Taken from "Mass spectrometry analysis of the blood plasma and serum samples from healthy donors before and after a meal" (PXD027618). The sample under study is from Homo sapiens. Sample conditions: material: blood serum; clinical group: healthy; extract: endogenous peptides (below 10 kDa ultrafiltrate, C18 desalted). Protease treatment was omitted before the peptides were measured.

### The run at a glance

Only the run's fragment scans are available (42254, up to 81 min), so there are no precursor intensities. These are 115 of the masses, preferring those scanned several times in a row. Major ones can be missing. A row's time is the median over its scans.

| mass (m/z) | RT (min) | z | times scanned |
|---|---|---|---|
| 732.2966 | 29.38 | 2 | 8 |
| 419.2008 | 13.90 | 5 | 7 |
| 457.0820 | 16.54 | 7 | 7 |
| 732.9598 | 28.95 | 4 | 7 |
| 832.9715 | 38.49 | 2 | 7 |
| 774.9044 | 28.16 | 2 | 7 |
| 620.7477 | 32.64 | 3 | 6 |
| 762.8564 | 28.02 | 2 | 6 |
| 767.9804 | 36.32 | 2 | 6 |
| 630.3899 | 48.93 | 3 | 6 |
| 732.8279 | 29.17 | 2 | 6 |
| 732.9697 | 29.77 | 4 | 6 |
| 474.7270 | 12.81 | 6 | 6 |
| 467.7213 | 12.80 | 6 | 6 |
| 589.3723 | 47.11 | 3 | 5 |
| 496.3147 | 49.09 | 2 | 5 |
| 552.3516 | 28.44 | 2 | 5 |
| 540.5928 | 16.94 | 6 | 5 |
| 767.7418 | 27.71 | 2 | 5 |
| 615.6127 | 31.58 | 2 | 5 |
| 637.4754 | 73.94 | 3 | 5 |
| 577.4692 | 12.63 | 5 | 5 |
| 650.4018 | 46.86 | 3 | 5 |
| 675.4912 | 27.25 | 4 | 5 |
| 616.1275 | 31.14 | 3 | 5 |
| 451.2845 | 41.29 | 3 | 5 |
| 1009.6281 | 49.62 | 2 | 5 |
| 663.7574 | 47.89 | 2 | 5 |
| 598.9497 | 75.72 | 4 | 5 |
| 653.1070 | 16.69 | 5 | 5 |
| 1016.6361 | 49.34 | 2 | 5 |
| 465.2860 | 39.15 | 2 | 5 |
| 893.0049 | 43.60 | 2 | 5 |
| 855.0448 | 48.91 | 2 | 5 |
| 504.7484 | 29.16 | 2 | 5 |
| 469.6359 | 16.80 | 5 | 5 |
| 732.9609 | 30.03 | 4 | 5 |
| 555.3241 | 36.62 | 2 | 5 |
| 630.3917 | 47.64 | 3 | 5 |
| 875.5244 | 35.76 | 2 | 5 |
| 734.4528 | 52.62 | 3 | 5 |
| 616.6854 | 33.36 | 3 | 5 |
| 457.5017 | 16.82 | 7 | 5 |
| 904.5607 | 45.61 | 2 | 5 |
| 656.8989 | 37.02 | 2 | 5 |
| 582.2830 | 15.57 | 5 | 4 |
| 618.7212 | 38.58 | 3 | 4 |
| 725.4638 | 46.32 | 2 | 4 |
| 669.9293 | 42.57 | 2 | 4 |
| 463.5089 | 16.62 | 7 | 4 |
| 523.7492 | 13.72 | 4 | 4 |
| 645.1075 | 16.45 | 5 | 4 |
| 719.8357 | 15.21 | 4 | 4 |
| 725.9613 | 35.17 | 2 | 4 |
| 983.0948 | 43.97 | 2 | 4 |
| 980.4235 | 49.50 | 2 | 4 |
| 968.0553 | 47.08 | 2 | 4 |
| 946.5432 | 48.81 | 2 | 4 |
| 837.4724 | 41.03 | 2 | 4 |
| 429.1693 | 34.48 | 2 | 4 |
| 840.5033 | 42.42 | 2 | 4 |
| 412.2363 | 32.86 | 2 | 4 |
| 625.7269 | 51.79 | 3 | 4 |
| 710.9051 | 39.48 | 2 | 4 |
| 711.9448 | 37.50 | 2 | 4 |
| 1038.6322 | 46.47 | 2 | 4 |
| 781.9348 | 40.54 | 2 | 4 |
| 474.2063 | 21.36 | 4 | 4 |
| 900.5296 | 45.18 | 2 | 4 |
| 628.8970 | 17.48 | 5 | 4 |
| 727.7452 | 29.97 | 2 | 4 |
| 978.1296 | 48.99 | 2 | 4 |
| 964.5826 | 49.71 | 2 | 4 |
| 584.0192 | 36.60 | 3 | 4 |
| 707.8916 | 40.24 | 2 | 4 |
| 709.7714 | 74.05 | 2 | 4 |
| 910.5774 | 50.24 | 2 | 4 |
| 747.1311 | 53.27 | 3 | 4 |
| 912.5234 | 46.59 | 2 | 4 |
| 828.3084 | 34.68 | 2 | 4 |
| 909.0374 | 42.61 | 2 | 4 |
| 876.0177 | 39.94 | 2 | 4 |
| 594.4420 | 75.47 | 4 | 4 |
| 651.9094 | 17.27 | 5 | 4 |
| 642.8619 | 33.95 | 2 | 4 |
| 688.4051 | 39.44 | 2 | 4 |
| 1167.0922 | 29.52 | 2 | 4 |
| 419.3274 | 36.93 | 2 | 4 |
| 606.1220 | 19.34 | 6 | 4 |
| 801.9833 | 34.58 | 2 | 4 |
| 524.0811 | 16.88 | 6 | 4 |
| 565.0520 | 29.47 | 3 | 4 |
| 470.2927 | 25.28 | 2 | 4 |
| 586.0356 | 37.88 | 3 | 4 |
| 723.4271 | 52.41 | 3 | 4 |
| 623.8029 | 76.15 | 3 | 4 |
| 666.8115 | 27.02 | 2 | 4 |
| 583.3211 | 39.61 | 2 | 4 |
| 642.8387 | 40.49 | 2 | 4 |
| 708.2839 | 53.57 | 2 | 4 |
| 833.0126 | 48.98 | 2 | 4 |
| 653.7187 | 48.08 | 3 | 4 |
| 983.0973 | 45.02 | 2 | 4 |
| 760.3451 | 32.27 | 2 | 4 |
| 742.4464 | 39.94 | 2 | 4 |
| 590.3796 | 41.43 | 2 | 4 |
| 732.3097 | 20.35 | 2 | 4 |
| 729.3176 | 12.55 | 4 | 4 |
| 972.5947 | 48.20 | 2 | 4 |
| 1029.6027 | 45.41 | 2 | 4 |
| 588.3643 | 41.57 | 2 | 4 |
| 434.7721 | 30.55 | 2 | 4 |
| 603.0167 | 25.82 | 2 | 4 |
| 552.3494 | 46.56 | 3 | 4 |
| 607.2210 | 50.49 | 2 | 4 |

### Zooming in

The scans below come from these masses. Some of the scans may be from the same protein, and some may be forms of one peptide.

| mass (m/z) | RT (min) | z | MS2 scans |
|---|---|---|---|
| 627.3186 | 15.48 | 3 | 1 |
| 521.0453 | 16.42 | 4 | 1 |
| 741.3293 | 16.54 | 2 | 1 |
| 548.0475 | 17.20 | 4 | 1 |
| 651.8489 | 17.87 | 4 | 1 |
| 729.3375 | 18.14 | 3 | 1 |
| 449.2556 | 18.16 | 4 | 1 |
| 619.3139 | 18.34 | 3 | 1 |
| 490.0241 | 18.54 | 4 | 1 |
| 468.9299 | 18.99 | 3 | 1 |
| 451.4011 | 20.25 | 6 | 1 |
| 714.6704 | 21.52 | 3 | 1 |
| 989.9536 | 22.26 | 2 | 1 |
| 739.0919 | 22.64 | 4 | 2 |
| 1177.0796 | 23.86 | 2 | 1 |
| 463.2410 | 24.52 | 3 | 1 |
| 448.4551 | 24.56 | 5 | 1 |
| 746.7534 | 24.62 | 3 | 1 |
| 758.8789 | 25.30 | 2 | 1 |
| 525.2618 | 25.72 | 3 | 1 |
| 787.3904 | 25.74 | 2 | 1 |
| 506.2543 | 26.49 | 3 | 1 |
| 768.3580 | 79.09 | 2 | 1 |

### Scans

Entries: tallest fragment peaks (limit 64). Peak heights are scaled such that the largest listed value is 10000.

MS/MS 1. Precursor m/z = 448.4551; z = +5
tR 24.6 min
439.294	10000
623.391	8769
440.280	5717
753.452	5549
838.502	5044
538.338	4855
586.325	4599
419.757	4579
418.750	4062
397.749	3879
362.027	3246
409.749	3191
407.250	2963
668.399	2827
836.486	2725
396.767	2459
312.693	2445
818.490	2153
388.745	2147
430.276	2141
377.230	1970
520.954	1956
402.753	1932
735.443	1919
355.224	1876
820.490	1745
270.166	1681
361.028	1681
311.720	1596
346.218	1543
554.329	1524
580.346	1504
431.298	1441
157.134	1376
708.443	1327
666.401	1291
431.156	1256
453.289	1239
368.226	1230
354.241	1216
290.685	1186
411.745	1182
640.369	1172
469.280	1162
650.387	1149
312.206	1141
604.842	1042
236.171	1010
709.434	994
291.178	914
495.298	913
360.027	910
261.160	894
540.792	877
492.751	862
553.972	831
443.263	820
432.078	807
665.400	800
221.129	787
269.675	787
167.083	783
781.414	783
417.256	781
Best candidate: ALPSLPVGSHAKVSSPQPRGPR - probable, 90%
Explained peaks: a2 157.13, y15+++ 520.95, y10++ 540.79, y16+++ 553.97, y17+++ 586.33, y11++ 604.84, y12++ 640.37, b8 735.44

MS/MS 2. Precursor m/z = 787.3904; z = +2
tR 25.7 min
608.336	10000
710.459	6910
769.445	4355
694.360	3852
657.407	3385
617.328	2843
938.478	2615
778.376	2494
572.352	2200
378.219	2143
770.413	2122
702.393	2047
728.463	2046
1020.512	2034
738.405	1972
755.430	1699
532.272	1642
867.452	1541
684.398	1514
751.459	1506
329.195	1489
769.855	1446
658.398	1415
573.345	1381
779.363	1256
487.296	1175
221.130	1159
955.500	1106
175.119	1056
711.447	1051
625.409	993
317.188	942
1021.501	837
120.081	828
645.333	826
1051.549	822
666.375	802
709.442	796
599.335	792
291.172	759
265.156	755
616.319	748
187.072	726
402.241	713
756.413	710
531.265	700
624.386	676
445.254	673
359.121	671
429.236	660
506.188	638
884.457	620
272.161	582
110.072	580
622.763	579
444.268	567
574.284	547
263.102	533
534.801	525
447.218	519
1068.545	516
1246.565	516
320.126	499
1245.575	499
Best candidate: GEGDFLAEGGGVRGPR - confident, 99%
Explained peaks: imm(F) 120.08, y1 175.12, b2 187.07, GDF internal 320.13, y3 329.20, b4 359.12, y8++ 378.22, b5 506.19, y11++ 534.80, y12-H2O++ 599.34, y12++ 608.34, y14++ 694.36, y8-NH3 738.41, y8 755.43, y9-NH3 867.45, y10-NH3 938.48

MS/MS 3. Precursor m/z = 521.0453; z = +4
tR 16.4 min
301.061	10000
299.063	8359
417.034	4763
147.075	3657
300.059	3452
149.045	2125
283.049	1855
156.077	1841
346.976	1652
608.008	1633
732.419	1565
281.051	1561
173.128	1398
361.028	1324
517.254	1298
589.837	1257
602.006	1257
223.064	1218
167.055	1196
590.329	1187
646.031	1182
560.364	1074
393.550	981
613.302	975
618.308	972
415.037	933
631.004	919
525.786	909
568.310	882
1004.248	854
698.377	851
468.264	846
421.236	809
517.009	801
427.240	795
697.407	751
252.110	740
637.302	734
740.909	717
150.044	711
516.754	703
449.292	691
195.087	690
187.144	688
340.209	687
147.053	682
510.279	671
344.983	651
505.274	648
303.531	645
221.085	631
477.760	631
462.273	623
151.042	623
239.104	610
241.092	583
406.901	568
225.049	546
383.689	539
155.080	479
Best candidate: RKFKHTHDKTALKETLGA - probable, 90%
Explained peaks: y2 147.08, b5-H2O++ 340.21, b9+++ 393.55, b10+++ 427.24, b7++ 468.26, b8++ 525.79, b4 560.36, b9++ 589.84, b15+++ 608.01, b12++ 732.42

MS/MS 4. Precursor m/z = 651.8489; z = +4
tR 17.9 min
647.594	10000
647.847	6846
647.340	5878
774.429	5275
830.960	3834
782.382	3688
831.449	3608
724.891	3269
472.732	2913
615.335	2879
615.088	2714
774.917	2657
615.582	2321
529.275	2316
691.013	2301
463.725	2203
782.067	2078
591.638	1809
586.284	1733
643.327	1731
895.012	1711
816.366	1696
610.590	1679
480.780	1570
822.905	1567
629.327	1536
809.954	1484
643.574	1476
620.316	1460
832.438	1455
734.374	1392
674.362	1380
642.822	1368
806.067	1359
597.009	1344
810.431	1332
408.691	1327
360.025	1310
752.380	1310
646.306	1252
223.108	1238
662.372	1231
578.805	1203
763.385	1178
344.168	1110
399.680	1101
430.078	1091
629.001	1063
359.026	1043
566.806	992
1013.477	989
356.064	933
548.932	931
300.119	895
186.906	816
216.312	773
Best candidate: REYHTEKLVTSKGDKELRTGKE - probable, 90%
Explained peaks: b5++ 344.17, b6-H2O++ 399.68, b6++ 408.69, b7-H2O++ 463.73, b7++ 472.73, y8++ 480.78, b8++ 529.28, y10++ 566.81, b9++ 578.81, b4 586.28, b15+++ 591.64, y16+++ 597.01, b10-H2O++ 620.32, b10++ 629.33, precursor-H2O++++ 647.34, precursor-NH3++++ 647.59, precursor-NH3++++ M+1 647.85, y12++ 674.36, y13++ 724.89, y14++ 774.43, b6 816.37, b14++ 822.91, y15++ 830.96, y7 832.44, y16++ 895.01

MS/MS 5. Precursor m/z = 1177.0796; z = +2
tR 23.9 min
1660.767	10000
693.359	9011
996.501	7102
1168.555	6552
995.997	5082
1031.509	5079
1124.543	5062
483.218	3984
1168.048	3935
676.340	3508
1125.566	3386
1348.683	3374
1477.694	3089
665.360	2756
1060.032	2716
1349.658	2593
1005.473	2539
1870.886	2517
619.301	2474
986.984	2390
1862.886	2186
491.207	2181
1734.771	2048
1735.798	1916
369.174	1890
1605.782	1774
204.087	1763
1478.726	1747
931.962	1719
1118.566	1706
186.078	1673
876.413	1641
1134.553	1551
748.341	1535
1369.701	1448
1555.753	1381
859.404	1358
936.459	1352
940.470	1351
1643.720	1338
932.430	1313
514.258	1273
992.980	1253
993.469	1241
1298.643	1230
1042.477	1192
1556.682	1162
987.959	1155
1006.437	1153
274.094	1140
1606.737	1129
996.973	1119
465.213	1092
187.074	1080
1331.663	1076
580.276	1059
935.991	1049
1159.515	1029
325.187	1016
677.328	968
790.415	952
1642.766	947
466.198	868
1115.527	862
Best candidate: [Gln->pyro-Glu]-QEKNPLPSKETIEQEKQAGES - confident, 99%
Explained peaks: NPL internal 325.19, b3 369.17, b4-H2O 465.21, b4-NH3 466.20, b4 483.22, y5 491.21, QEKQ internal 514.26, b5 580.28, y6 619.30, a6 665.36, b6-NH3 676.34, b6 693.36, y7 748.34, b7 790.42, b15-NH3++ 859.40, y8 876.41, b16++ 931.96, y17++ 935.99, b17-H2O++ 986.98, y18++ 992.98, b17++ 996.00, b17++ M+1 996.50, b18++ 1031.51, b19++ 1060.03, b20-H2O++ 1115.53, b20++ 1124.54, b10 1134.55, precursor-H2O++ 1168.05, precursor-NH3++ 1168.56, b12-NH3 1331.66, b12 1348.68, b14 1605.78, y15-H2O 1642.77, y15 1660.77

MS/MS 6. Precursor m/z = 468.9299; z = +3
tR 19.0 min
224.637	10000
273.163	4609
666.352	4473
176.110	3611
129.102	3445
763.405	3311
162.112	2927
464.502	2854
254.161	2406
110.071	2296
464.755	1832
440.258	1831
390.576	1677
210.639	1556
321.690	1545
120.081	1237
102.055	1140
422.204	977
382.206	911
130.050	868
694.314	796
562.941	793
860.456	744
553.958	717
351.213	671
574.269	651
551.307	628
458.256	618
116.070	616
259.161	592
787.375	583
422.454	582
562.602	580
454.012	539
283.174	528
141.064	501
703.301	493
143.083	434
Best candidate: RPPPPPPPEPARP - confident, 99%
Explained peaks: imm(E) 102.06, y1 116.07, b3++ 176.11, b4++ 224.64, b2 254.16, b5++ 273.16, b6++ 321.69, b3 351.21, y7++ 382.21, y4 440.26, y6 666.35, y7 763.41, y8 860.46

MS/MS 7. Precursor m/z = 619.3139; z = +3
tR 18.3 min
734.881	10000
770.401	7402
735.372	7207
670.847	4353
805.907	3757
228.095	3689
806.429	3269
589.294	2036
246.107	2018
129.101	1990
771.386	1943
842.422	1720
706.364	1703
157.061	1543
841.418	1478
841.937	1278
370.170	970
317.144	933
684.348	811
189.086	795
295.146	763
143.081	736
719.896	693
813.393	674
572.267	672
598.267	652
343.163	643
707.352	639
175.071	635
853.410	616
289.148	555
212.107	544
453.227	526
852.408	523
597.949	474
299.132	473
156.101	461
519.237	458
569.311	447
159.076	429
Best candidate: SSAAAGAPSRASPGVPSERT - probable, 90%
Explained peaks: AA internal 143.08, b2-H2O 157.06, SA internal 159.08, b2 175.07, b3-H2O 228.10, b3 246.11, a4 289.15, y5++ 295.15, b4-H2O 299.13, b4 317.14, b5-H2O 370.17, y5-NH3 572.27, y5 589.29, y13++ 670.85, y14++ 706.36, y15++ 734.88, y16++ 770.40, y17++ 805.91, y18++ 841.42, y8 842.42

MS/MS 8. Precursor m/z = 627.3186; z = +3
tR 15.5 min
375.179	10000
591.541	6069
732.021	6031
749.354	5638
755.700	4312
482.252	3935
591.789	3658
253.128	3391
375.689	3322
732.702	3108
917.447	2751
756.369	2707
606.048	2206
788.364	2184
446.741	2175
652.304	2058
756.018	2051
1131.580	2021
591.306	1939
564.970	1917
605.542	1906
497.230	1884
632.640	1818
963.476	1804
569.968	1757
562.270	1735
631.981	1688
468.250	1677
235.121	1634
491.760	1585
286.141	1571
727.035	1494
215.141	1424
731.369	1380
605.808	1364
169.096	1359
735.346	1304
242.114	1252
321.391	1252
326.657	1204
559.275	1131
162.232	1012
Best candidate: VSSKPQAHGAPAPPSGSAPH - probable, 90%
Explained peaks: b2-H2O 169.10, PSG internal 242.11, y2 253.13, y7++ 326.66, y8++ 375.18, b9++ 446.74, b10++ 482.25, PQAHGA internal 562.27, y13++ 591.79, b13-H2O++ 605.81, y7 652.30, y8 749.35, y10 917.45, b12 1131.58

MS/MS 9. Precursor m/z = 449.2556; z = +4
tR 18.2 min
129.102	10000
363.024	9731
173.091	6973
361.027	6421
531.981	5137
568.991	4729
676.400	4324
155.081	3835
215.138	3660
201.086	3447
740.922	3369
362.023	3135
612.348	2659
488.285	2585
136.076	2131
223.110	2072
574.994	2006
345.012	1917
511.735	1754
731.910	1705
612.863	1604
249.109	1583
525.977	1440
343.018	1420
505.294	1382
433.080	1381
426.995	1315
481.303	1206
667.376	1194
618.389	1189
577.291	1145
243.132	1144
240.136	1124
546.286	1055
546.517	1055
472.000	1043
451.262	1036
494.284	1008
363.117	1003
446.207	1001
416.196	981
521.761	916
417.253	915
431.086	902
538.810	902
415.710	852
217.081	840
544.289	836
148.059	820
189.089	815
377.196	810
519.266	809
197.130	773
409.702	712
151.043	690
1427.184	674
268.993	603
Best candidate: AEIEKFDKSKLKKTE - confident, 99%
Explained peaks: y1 148.06, a2 173.09, b2 201.09, y2 249.11, y3 377.20, y7++ 417.25, y11+++ 451.26, y8++ 481.30, y12+++ 494.28, y4 505.29, y13+++ 531.98, y9++ 538.81, y14+++ 574.99, y10++ 612.35, y5 618.39, y11++ 676.40, y12-H2O++ 731.91, y12++ 740.92

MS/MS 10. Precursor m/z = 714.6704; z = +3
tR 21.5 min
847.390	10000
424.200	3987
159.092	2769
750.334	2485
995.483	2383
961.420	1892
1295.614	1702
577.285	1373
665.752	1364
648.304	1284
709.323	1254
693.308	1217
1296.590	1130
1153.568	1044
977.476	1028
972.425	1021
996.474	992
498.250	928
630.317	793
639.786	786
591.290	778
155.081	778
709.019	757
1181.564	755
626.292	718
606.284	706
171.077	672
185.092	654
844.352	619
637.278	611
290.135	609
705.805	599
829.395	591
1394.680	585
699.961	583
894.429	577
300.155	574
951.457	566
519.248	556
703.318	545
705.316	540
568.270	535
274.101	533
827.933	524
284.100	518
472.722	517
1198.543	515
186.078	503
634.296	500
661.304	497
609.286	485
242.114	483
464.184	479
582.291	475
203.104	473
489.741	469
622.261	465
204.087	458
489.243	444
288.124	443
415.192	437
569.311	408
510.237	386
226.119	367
Best candidate: PGSPRPGSTGTWNPGSSERGSA - probable, 90%
Explained peaks: b2 155.08, imm(W) 159.09, SP internal 185.09, b3 242.11, y9-H2O++ 415.19, y9++ 424.20, b11-H2O++ 489.24, b11-NH3++ 489.74, b11++ 498.25, y5 519.25, b12-H2O++ 582.29, b12++ 591.29, y6 606.28, y19+++ 634.30, b13-NH3++ 639.79, b13++ 648.30, y7 693.31, y8 750.33, y9-H2O 829.40, y9 847.39, b10 894.43, y10 961.42, b11-H2O 977.48, b11 995.48, a12 1153.57, b12 1181.56, b13 1295.61

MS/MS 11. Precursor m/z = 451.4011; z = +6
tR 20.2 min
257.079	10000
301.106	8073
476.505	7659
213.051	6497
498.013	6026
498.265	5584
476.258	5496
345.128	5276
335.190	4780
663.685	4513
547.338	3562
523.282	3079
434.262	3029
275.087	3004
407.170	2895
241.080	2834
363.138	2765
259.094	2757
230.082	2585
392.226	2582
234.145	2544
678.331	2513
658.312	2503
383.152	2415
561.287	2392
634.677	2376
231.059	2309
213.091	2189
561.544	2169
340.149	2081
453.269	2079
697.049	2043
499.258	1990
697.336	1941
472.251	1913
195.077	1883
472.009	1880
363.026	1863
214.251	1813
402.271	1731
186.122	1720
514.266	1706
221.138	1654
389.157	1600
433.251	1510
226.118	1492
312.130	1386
Best candidate: EEVSGNVSPGTRREYHTEKLVTSK - probable, 90%
Explained peaks: y2 234.15, b2-H2O 241.08, b2 259.09, y3 335.19, b3-H2O 340.15, y4 434.26, y8++ 453.27, y5 547.34, y16+++ 634.68, y17+++ 663.69

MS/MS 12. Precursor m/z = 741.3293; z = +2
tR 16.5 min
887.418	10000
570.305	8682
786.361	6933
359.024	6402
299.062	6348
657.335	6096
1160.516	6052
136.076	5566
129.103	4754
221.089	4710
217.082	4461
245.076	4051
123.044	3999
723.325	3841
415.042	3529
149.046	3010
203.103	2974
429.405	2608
Best candidate: YGTGSETESPRNPS - confident, 99%
Explained peaks: imm(Y) 136.08, y2 203.10, SE internal 217.08, b2 221.09, y5 570.31, y6 657.34, y7 786.36, y8 887.42, y11 1160.52

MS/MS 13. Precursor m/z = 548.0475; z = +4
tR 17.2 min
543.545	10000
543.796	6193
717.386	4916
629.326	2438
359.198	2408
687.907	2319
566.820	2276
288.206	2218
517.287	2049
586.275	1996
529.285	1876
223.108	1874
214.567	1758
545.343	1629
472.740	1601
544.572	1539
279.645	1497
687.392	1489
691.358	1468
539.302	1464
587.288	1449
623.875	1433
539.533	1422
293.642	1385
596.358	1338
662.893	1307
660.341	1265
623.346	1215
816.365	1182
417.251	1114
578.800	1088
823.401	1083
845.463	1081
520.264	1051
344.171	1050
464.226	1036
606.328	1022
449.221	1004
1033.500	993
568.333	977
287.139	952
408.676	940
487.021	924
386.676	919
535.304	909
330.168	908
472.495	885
Against scan 4, this peptide measures about 415.21 Da lighter. Recurring here: that scan's b4, b6, b7++, b8++, b9++ and b10++. Shifted by that mass, divided by the ion's charge: scan 4's y10++ to 359.20 (y6++ here), y13++ to 517.29 (y9++ here), y14++ to 566.82 (y10++ here).
Best candidate: REYHTEKLVTSKGDKELR - confident, 99%
Explained peaks: y2 288.21, b4++ 293.64, y6++ 359.20, y3 417.25, b3 449.22, b7-NH3++ 464.23, b7++ 472.74, y9++ 517.29, b8-H2O++ 520.26, b8++ 529.29, y14+++ 535.30, precursor-H2O++++ 543.55, precursor-NH3++++ 543.80, y4 545.34, y10++ 566.82, b9++ 578.80, b4 586.28, b10++ 629.33, y6 717.39, b6 816.37

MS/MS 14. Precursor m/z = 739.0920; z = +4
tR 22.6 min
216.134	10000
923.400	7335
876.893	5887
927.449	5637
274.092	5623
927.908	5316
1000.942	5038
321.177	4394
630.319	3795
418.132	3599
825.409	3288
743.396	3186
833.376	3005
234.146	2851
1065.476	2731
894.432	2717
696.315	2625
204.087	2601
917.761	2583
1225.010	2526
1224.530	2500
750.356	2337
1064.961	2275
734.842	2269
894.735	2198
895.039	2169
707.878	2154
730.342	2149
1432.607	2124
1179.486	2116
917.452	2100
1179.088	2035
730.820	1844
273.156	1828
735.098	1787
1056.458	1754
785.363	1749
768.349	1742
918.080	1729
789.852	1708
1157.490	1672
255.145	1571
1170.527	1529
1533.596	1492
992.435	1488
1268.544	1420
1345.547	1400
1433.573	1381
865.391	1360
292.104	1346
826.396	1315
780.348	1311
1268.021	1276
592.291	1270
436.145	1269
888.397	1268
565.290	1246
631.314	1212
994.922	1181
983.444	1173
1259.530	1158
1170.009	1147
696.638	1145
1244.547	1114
Best candidate: [Gln->pyro-Glu]-QFQAREYSGAPYSQRDNFQQCYKR - possible, 45% / SKNYGKYEEGNEMFFKEFNQYLTS - unlikely, 10%
More than one peptide fits the precursor and some of the fragments.
Explained peaks (first sequence): b13++ 734.84, b14-H2O++ 789.85, y6 825.41, b15++ 876.89, b7-H2O 888.40, b18-NH3++ 1056.46, b18++ 1064.96, y19++ 1170.53, b21++ 1244.55

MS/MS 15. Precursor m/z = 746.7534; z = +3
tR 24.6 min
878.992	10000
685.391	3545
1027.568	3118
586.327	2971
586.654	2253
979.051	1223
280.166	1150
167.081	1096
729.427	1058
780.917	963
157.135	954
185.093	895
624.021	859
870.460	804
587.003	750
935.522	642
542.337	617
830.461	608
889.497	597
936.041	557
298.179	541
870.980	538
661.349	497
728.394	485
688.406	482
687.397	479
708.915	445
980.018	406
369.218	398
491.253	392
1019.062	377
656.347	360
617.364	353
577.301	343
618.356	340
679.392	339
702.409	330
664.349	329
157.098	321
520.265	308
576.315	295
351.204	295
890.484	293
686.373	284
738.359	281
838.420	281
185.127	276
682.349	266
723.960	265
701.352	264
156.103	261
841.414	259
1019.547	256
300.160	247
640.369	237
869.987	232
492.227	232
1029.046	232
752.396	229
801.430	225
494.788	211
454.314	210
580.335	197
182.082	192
Best candidate: ALPSLPVGSHAKVSSPQPRGPR - probable, 90%
Explained peaks: VG internal 157.10, a2 157.14, PS-H2O internal 167.08, PS internal 185.09, b2 185.13, LPS-H2O internal 280.17, LPS internal 298.18, b4-H2O 351.20, b4 369.22, y12++ 640.37, y14++ 752.40, y15++ 780.92, y16++ 830.46, y17-H2O++ 869.99, y17-NH3++ 870.46, y17++ 878.99, y18++ 935.52, y19++ 979.05, y20-NH3++ 1019.06, y20++ 1027.57

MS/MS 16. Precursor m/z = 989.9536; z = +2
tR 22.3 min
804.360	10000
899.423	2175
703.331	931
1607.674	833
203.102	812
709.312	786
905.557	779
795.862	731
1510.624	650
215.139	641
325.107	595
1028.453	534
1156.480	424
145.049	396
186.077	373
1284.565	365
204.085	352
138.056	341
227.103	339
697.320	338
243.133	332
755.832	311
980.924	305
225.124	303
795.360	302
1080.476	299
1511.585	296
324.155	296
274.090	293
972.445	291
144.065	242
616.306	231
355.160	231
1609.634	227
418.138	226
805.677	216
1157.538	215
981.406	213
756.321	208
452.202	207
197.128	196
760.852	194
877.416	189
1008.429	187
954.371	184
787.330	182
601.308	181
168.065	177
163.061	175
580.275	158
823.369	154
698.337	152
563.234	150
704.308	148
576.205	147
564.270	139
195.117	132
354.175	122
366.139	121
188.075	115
Best candidate: ELEPPEQQEPGERQEPS - confident, 99%
Explained peaks: y2 203.10, a2 215.14, b2-H2O 225.12, EP internal 227.10, b2 243.13, EPP internal 324.16, PEQ internal 355.16, y5 616.31, PGERQE internal 697.32, PPEQQE internal 709.31, y13++ 755.83, y14-H2O++ 795.36, y14-NH3++ 795.86, y14++ 804.36, b7 823.37, y8 899.42, precursor-H2O++ 980.92, y9 1028.45, b9 1080.48, y11 1284.57

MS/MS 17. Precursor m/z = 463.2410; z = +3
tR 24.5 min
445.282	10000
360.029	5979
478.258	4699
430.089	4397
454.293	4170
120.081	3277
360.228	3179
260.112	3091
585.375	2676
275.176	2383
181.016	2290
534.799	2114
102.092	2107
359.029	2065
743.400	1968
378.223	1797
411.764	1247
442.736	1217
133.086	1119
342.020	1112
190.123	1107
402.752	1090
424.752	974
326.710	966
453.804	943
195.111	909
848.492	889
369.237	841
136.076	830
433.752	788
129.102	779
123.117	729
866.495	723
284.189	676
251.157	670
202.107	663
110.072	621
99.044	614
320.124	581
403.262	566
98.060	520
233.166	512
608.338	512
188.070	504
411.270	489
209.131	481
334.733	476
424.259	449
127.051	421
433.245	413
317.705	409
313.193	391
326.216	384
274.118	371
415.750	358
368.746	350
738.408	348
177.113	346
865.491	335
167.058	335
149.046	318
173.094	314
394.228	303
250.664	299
Against scan 2, this peptide measures about 186.07 Da lighter. Recurring here: scan 2's y8++, y11++ and y12++. Moved by the same mass: that scan's b5 to 320.12 (b3 here).
Best candidate: GDFLAEGGGVRGPR - probable, 90%
Explained peaks: imm(F) 120.08, b3 320.12, y8++ 378.22, y9++ 442.74, y10++ 478.26, y11++ 534.80, y12++ 608.34, y8-NH3 738.41

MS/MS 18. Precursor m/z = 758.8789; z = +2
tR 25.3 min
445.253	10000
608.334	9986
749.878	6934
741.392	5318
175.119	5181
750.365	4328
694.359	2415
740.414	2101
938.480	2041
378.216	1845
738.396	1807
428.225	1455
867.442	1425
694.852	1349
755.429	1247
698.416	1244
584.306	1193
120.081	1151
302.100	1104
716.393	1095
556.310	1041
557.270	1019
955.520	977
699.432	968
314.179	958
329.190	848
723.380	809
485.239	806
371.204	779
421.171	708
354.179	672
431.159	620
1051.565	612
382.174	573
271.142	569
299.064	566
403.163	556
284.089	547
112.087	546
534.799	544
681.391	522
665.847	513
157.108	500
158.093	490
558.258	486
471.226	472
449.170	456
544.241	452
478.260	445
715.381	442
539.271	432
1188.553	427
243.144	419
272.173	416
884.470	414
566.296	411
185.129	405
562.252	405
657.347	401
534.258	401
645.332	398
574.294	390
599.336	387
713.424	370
Relative to scan 2, the neutral mass is about 57.02 Da lighter. The peaks in common include that scan's y1, y3, y8, y8++, y11++, y12++ and y14++. Shifted by that mass: scan 2's b4 to 302.10 (b3 here), b5 to 449.17 (b4 here).
Best candidate: EGDFLAEGGGVRGPR - confident, 99%
Explained peaks: imm(R-NH3) 112.09, imm(F) 120.08, y1-H2O 157.11, y1-NH3 158.09, y1 175.12, LA internal 185.13, GGGV internal 271.14, y2 272.17, b3-H2O 284.09, b3 302.10, y3 329.19, y8++ 378.22, a4 421.17, b4-H2O 431.16, b4 449.17, y10++ 478.26, a5 534.26, y11++ 534.80, b5-H2O 544.24, b5 562.25, y12-H2O++ 599.34, y12++ 608.33, y13++ 665.85, y7-NH3 681.39, y14++ 694.36, y7 698.42, y8-NH3 738.40, precursor-H2O++ 749.88, precursor-NH3++ 750.37, y8 755.43, y9-NH3 867.44, y9 884.47, y10-NH3 938.48, y10 955.52, y11-NH3 1051.57, b12 1188.55

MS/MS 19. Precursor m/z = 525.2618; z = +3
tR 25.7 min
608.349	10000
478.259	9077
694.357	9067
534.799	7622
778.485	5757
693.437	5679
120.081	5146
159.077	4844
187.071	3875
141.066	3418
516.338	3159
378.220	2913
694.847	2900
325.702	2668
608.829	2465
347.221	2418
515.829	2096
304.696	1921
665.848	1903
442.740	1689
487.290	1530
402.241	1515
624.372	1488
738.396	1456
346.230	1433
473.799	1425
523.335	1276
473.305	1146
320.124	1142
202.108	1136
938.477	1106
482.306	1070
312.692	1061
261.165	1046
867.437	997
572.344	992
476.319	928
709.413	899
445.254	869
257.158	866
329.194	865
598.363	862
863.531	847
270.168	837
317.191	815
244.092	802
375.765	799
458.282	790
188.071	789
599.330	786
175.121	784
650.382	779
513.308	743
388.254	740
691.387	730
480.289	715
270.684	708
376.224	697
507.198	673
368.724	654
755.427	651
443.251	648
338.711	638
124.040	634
Same neutral mass as scan 2, in a different charge state and at about the same time. The peaks in common include that scan's b2, y1, y3, y8, y8++, y11++ and y14++.
Best candidate: GEGDFLAEGGGVRGPR - confident, 99%
Explained peaks: imm(F) 120.08, a2 159.08, y1 175.12, b2 187.07, b3 244.09, GDF internal 320.12, y3 329.19, y8++ 378.22, y9++ 442.74, y10++ 478.26, y11++ 534.80, y12-H2O++ 599.33, y13++ 665.85, y14++ 694.36, y8-NH3 738.40, y8 755.43, y9-NH3 867.44, y10-NH3 938.48

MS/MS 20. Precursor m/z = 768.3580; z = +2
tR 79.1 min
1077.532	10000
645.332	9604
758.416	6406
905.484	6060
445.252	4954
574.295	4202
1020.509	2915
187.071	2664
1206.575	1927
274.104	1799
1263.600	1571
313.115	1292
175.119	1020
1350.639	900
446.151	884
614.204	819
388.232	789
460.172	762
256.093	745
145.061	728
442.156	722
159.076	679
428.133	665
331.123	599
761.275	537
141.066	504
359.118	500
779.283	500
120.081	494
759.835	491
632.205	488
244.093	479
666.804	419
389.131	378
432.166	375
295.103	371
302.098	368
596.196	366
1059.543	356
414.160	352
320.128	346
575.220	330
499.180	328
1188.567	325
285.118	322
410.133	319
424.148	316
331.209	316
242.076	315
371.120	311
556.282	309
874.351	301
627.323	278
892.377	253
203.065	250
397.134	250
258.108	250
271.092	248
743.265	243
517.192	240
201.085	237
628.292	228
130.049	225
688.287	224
Best candidate: ADSGEGDFLAEGGGVR-[Amidated] - confident, 99%
Explained peaks: imm(F) 120.08, a2 159.08, b2 187.07, b3-H2O 256.09, b3 274.10, b4-H2O 313.12, b4 331.12, b5-H2O 442.16, b5 460.17, b6-H2O 499.18, b6 517.19, y6-NH3 556.28, b7-H2O 614.20, y7-NH3 627.32, b7 632.21, y14-NH3++ 666.80, precursor-NH3++ 759.84, b8-H2O 761.28, b8 779.28, b9-H2O 874.35, b9 892.38, y12-NH3 1188.57

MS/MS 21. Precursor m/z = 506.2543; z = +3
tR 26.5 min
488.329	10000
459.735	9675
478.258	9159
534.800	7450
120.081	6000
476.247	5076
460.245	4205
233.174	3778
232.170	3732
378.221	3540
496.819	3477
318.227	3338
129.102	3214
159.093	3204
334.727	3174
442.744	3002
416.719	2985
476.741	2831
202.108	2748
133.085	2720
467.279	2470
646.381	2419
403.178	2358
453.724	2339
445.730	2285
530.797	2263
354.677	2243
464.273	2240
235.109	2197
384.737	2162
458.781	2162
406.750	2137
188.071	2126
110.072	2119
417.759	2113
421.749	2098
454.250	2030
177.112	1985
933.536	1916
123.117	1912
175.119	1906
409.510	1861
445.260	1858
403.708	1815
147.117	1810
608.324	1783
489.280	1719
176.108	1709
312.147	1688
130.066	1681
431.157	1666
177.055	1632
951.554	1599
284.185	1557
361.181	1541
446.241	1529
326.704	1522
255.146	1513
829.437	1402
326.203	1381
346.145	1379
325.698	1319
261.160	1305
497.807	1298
Same neutral mass as scan 18, at another charge. Recurring here: that scan's y1, y8++, y10++, y11++ and y12++.
Best candidate: EGDFLAEGGGVRGPR - probable, 90%
Explained peaks: imm(F) 120.08, y1 175.12, y2-NH3 255.15, y8++ 378.22, b4-H2O 431.16, y9++ 442.74, y10++ 478.26, y11++ 534.80, y12++ 608.32

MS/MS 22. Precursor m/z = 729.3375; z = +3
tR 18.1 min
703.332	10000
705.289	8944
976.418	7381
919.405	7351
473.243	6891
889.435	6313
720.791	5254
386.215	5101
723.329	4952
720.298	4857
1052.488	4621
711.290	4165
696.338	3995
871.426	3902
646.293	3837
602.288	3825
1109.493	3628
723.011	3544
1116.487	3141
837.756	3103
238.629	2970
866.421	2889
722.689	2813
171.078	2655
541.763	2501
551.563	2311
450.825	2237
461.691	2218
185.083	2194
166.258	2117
Best candidate: EITRGGSTSYGTGSETESPRN - probable, 90%
Explained peaks: y3 386.22, y4 473.24, y5 602.29, y6 703.33, precursor-H2O+++ 723.33, b9-H2O 871.43, b9 889.44, y8 919.41, y9 976.42, b10 1052.49, b11 1109.49, y11-H2O 1116.49

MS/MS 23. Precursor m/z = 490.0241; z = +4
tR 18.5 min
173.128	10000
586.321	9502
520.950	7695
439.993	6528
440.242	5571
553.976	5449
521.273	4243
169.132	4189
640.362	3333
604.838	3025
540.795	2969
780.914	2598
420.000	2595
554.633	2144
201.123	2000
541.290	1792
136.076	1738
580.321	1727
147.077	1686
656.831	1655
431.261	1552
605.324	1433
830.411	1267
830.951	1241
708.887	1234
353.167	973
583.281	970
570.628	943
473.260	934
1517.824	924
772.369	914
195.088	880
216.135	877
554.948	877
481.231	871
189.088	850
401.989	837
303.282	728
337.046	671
Compared with scan 1, the neutral mass is about 281.17 Da lighter. Recurring here: scan 1's y10++, y11++, y12++, y15+++, y16+++ and y17+++.
Best candidate: SLPVGSHAKVSSPQPRGPR - probable, 90%
Explained peaks: a2 173.13, b2 201.12, y17++++ 439.99, y17++++ M+1 440.24, y15+++ 520.95, y10++ 540.80, b6 541.29, y16+++ 553.98, y17+++ 586.32, y11++ 604.84, y12++ 640.36, y13++ 708.89, y15++ 780.91

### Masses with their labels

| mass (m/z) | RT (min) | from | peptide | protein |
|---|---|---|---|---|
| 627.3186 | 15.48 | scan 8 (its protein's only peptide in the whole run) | VSSKPQAHGAPAPPSGSAPH | ADM (rests on one peptide) |
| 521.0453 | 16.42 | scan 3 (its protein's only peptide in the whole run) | RKFKHTHDKTALKETLGA | PDGFB (rests on one peptide) |
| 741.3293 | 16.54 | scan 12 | YGTGSETESPRNPS | FGA |
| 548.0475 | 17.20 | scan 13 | REYHTEKLVTSKGDKELR | FGA |
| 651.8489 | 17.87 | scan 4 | REYHTEKLVTSKGDKELRTGKE | FGA |
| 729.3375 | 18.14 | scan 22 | EITRGGSTSYGTGSETESPRN | FGA |
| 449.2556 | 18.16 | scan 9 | AEIEKFDKSKLKKTE | TMSB4X (or a close relative) |
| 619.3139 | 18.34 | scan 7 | SSAAAGAPSRASPGVPSERT | LTBP1 |
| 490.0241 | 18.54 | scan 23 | SLPVGSHAKVSSPQPRGPR | GIP |
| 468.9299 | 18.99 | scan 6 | RPPPPPPPEPARP | LTBP1 |
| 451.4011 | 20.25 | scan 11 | EEVSGNVSPGTRREYHTEKLVTSK | FGA |
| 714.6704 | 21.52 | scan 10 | PGSPRPGSTGTWNPGSSERGSA | FGA |
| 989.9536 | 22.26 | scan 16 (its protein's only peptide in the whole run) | ELEPPEQQEPGERQEPS | ITGA7 (rests on one peptide) |
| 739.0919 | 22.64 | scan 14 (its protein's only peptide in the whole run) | [Gln->pyro-Glu]-QFQAREYSGAPYSQRDNFQQCYKR (only a guess) | CAPRIN2, if the peptide is right (rests on one peptide) |
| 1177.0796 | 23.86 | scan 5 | [Gln->pyro-Glu]-QEKNPLPSKETIEQEKQAGES | TMSB4X |
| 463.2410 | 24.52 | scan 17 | GDFLAEGGGVRGPR | FGA |
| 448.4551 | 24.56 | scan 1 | ALPSLPVGSHAKVSSPQPRGPR | GIP |
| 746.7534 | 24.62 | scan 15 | ALPSLPVGSHAKVSSPQPRGPR | GIP |
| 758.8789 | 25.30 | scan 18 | EGDFLAEGGGVRGPR | FGA |
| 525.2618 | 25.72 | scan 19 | GEGDFLAEGGGVRGPR | FGA |
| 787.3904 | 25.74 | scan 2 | GEGDFLAEGGGVRGPR | FGA |
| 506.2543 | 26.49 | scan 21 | EGDFLAEGGGVRGPR | FGA |
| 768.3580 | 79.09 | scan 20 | ADSGEGDFLAEGGGVR-[Amidated] | FGA |

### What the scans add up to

- Scans 1, 15 and 23: 2 peptides of Gastric inhibitory polypeptide (GIP, P09681). These scans cover residues 30-51 of its 153 residues.
- Scans 2, 4, 10, 11, 12, 13, 17, 18, 19, 20, 21 and 22: 10 peptides of Fibrinogen alpha chain (FGA, P02671). These scans cover residues 20-38, 268-290, 349-370 and 414-447 of its 866 residues.
- Scans 5 and 9: 2 peptides of Thymosin beta-4 (TMSB4X, P62328). These scans cover residues 8-22 and 24-44 of its 44 residues. 1 of the peptides could also come from a close relative.
- Scans 6 and 7: 2 peptides of Latent-transforming growth factor beta-binding protein 1 (LTBP1, Q14766). These scans cover residues 65-84 and 99-111 of its 1721 residues.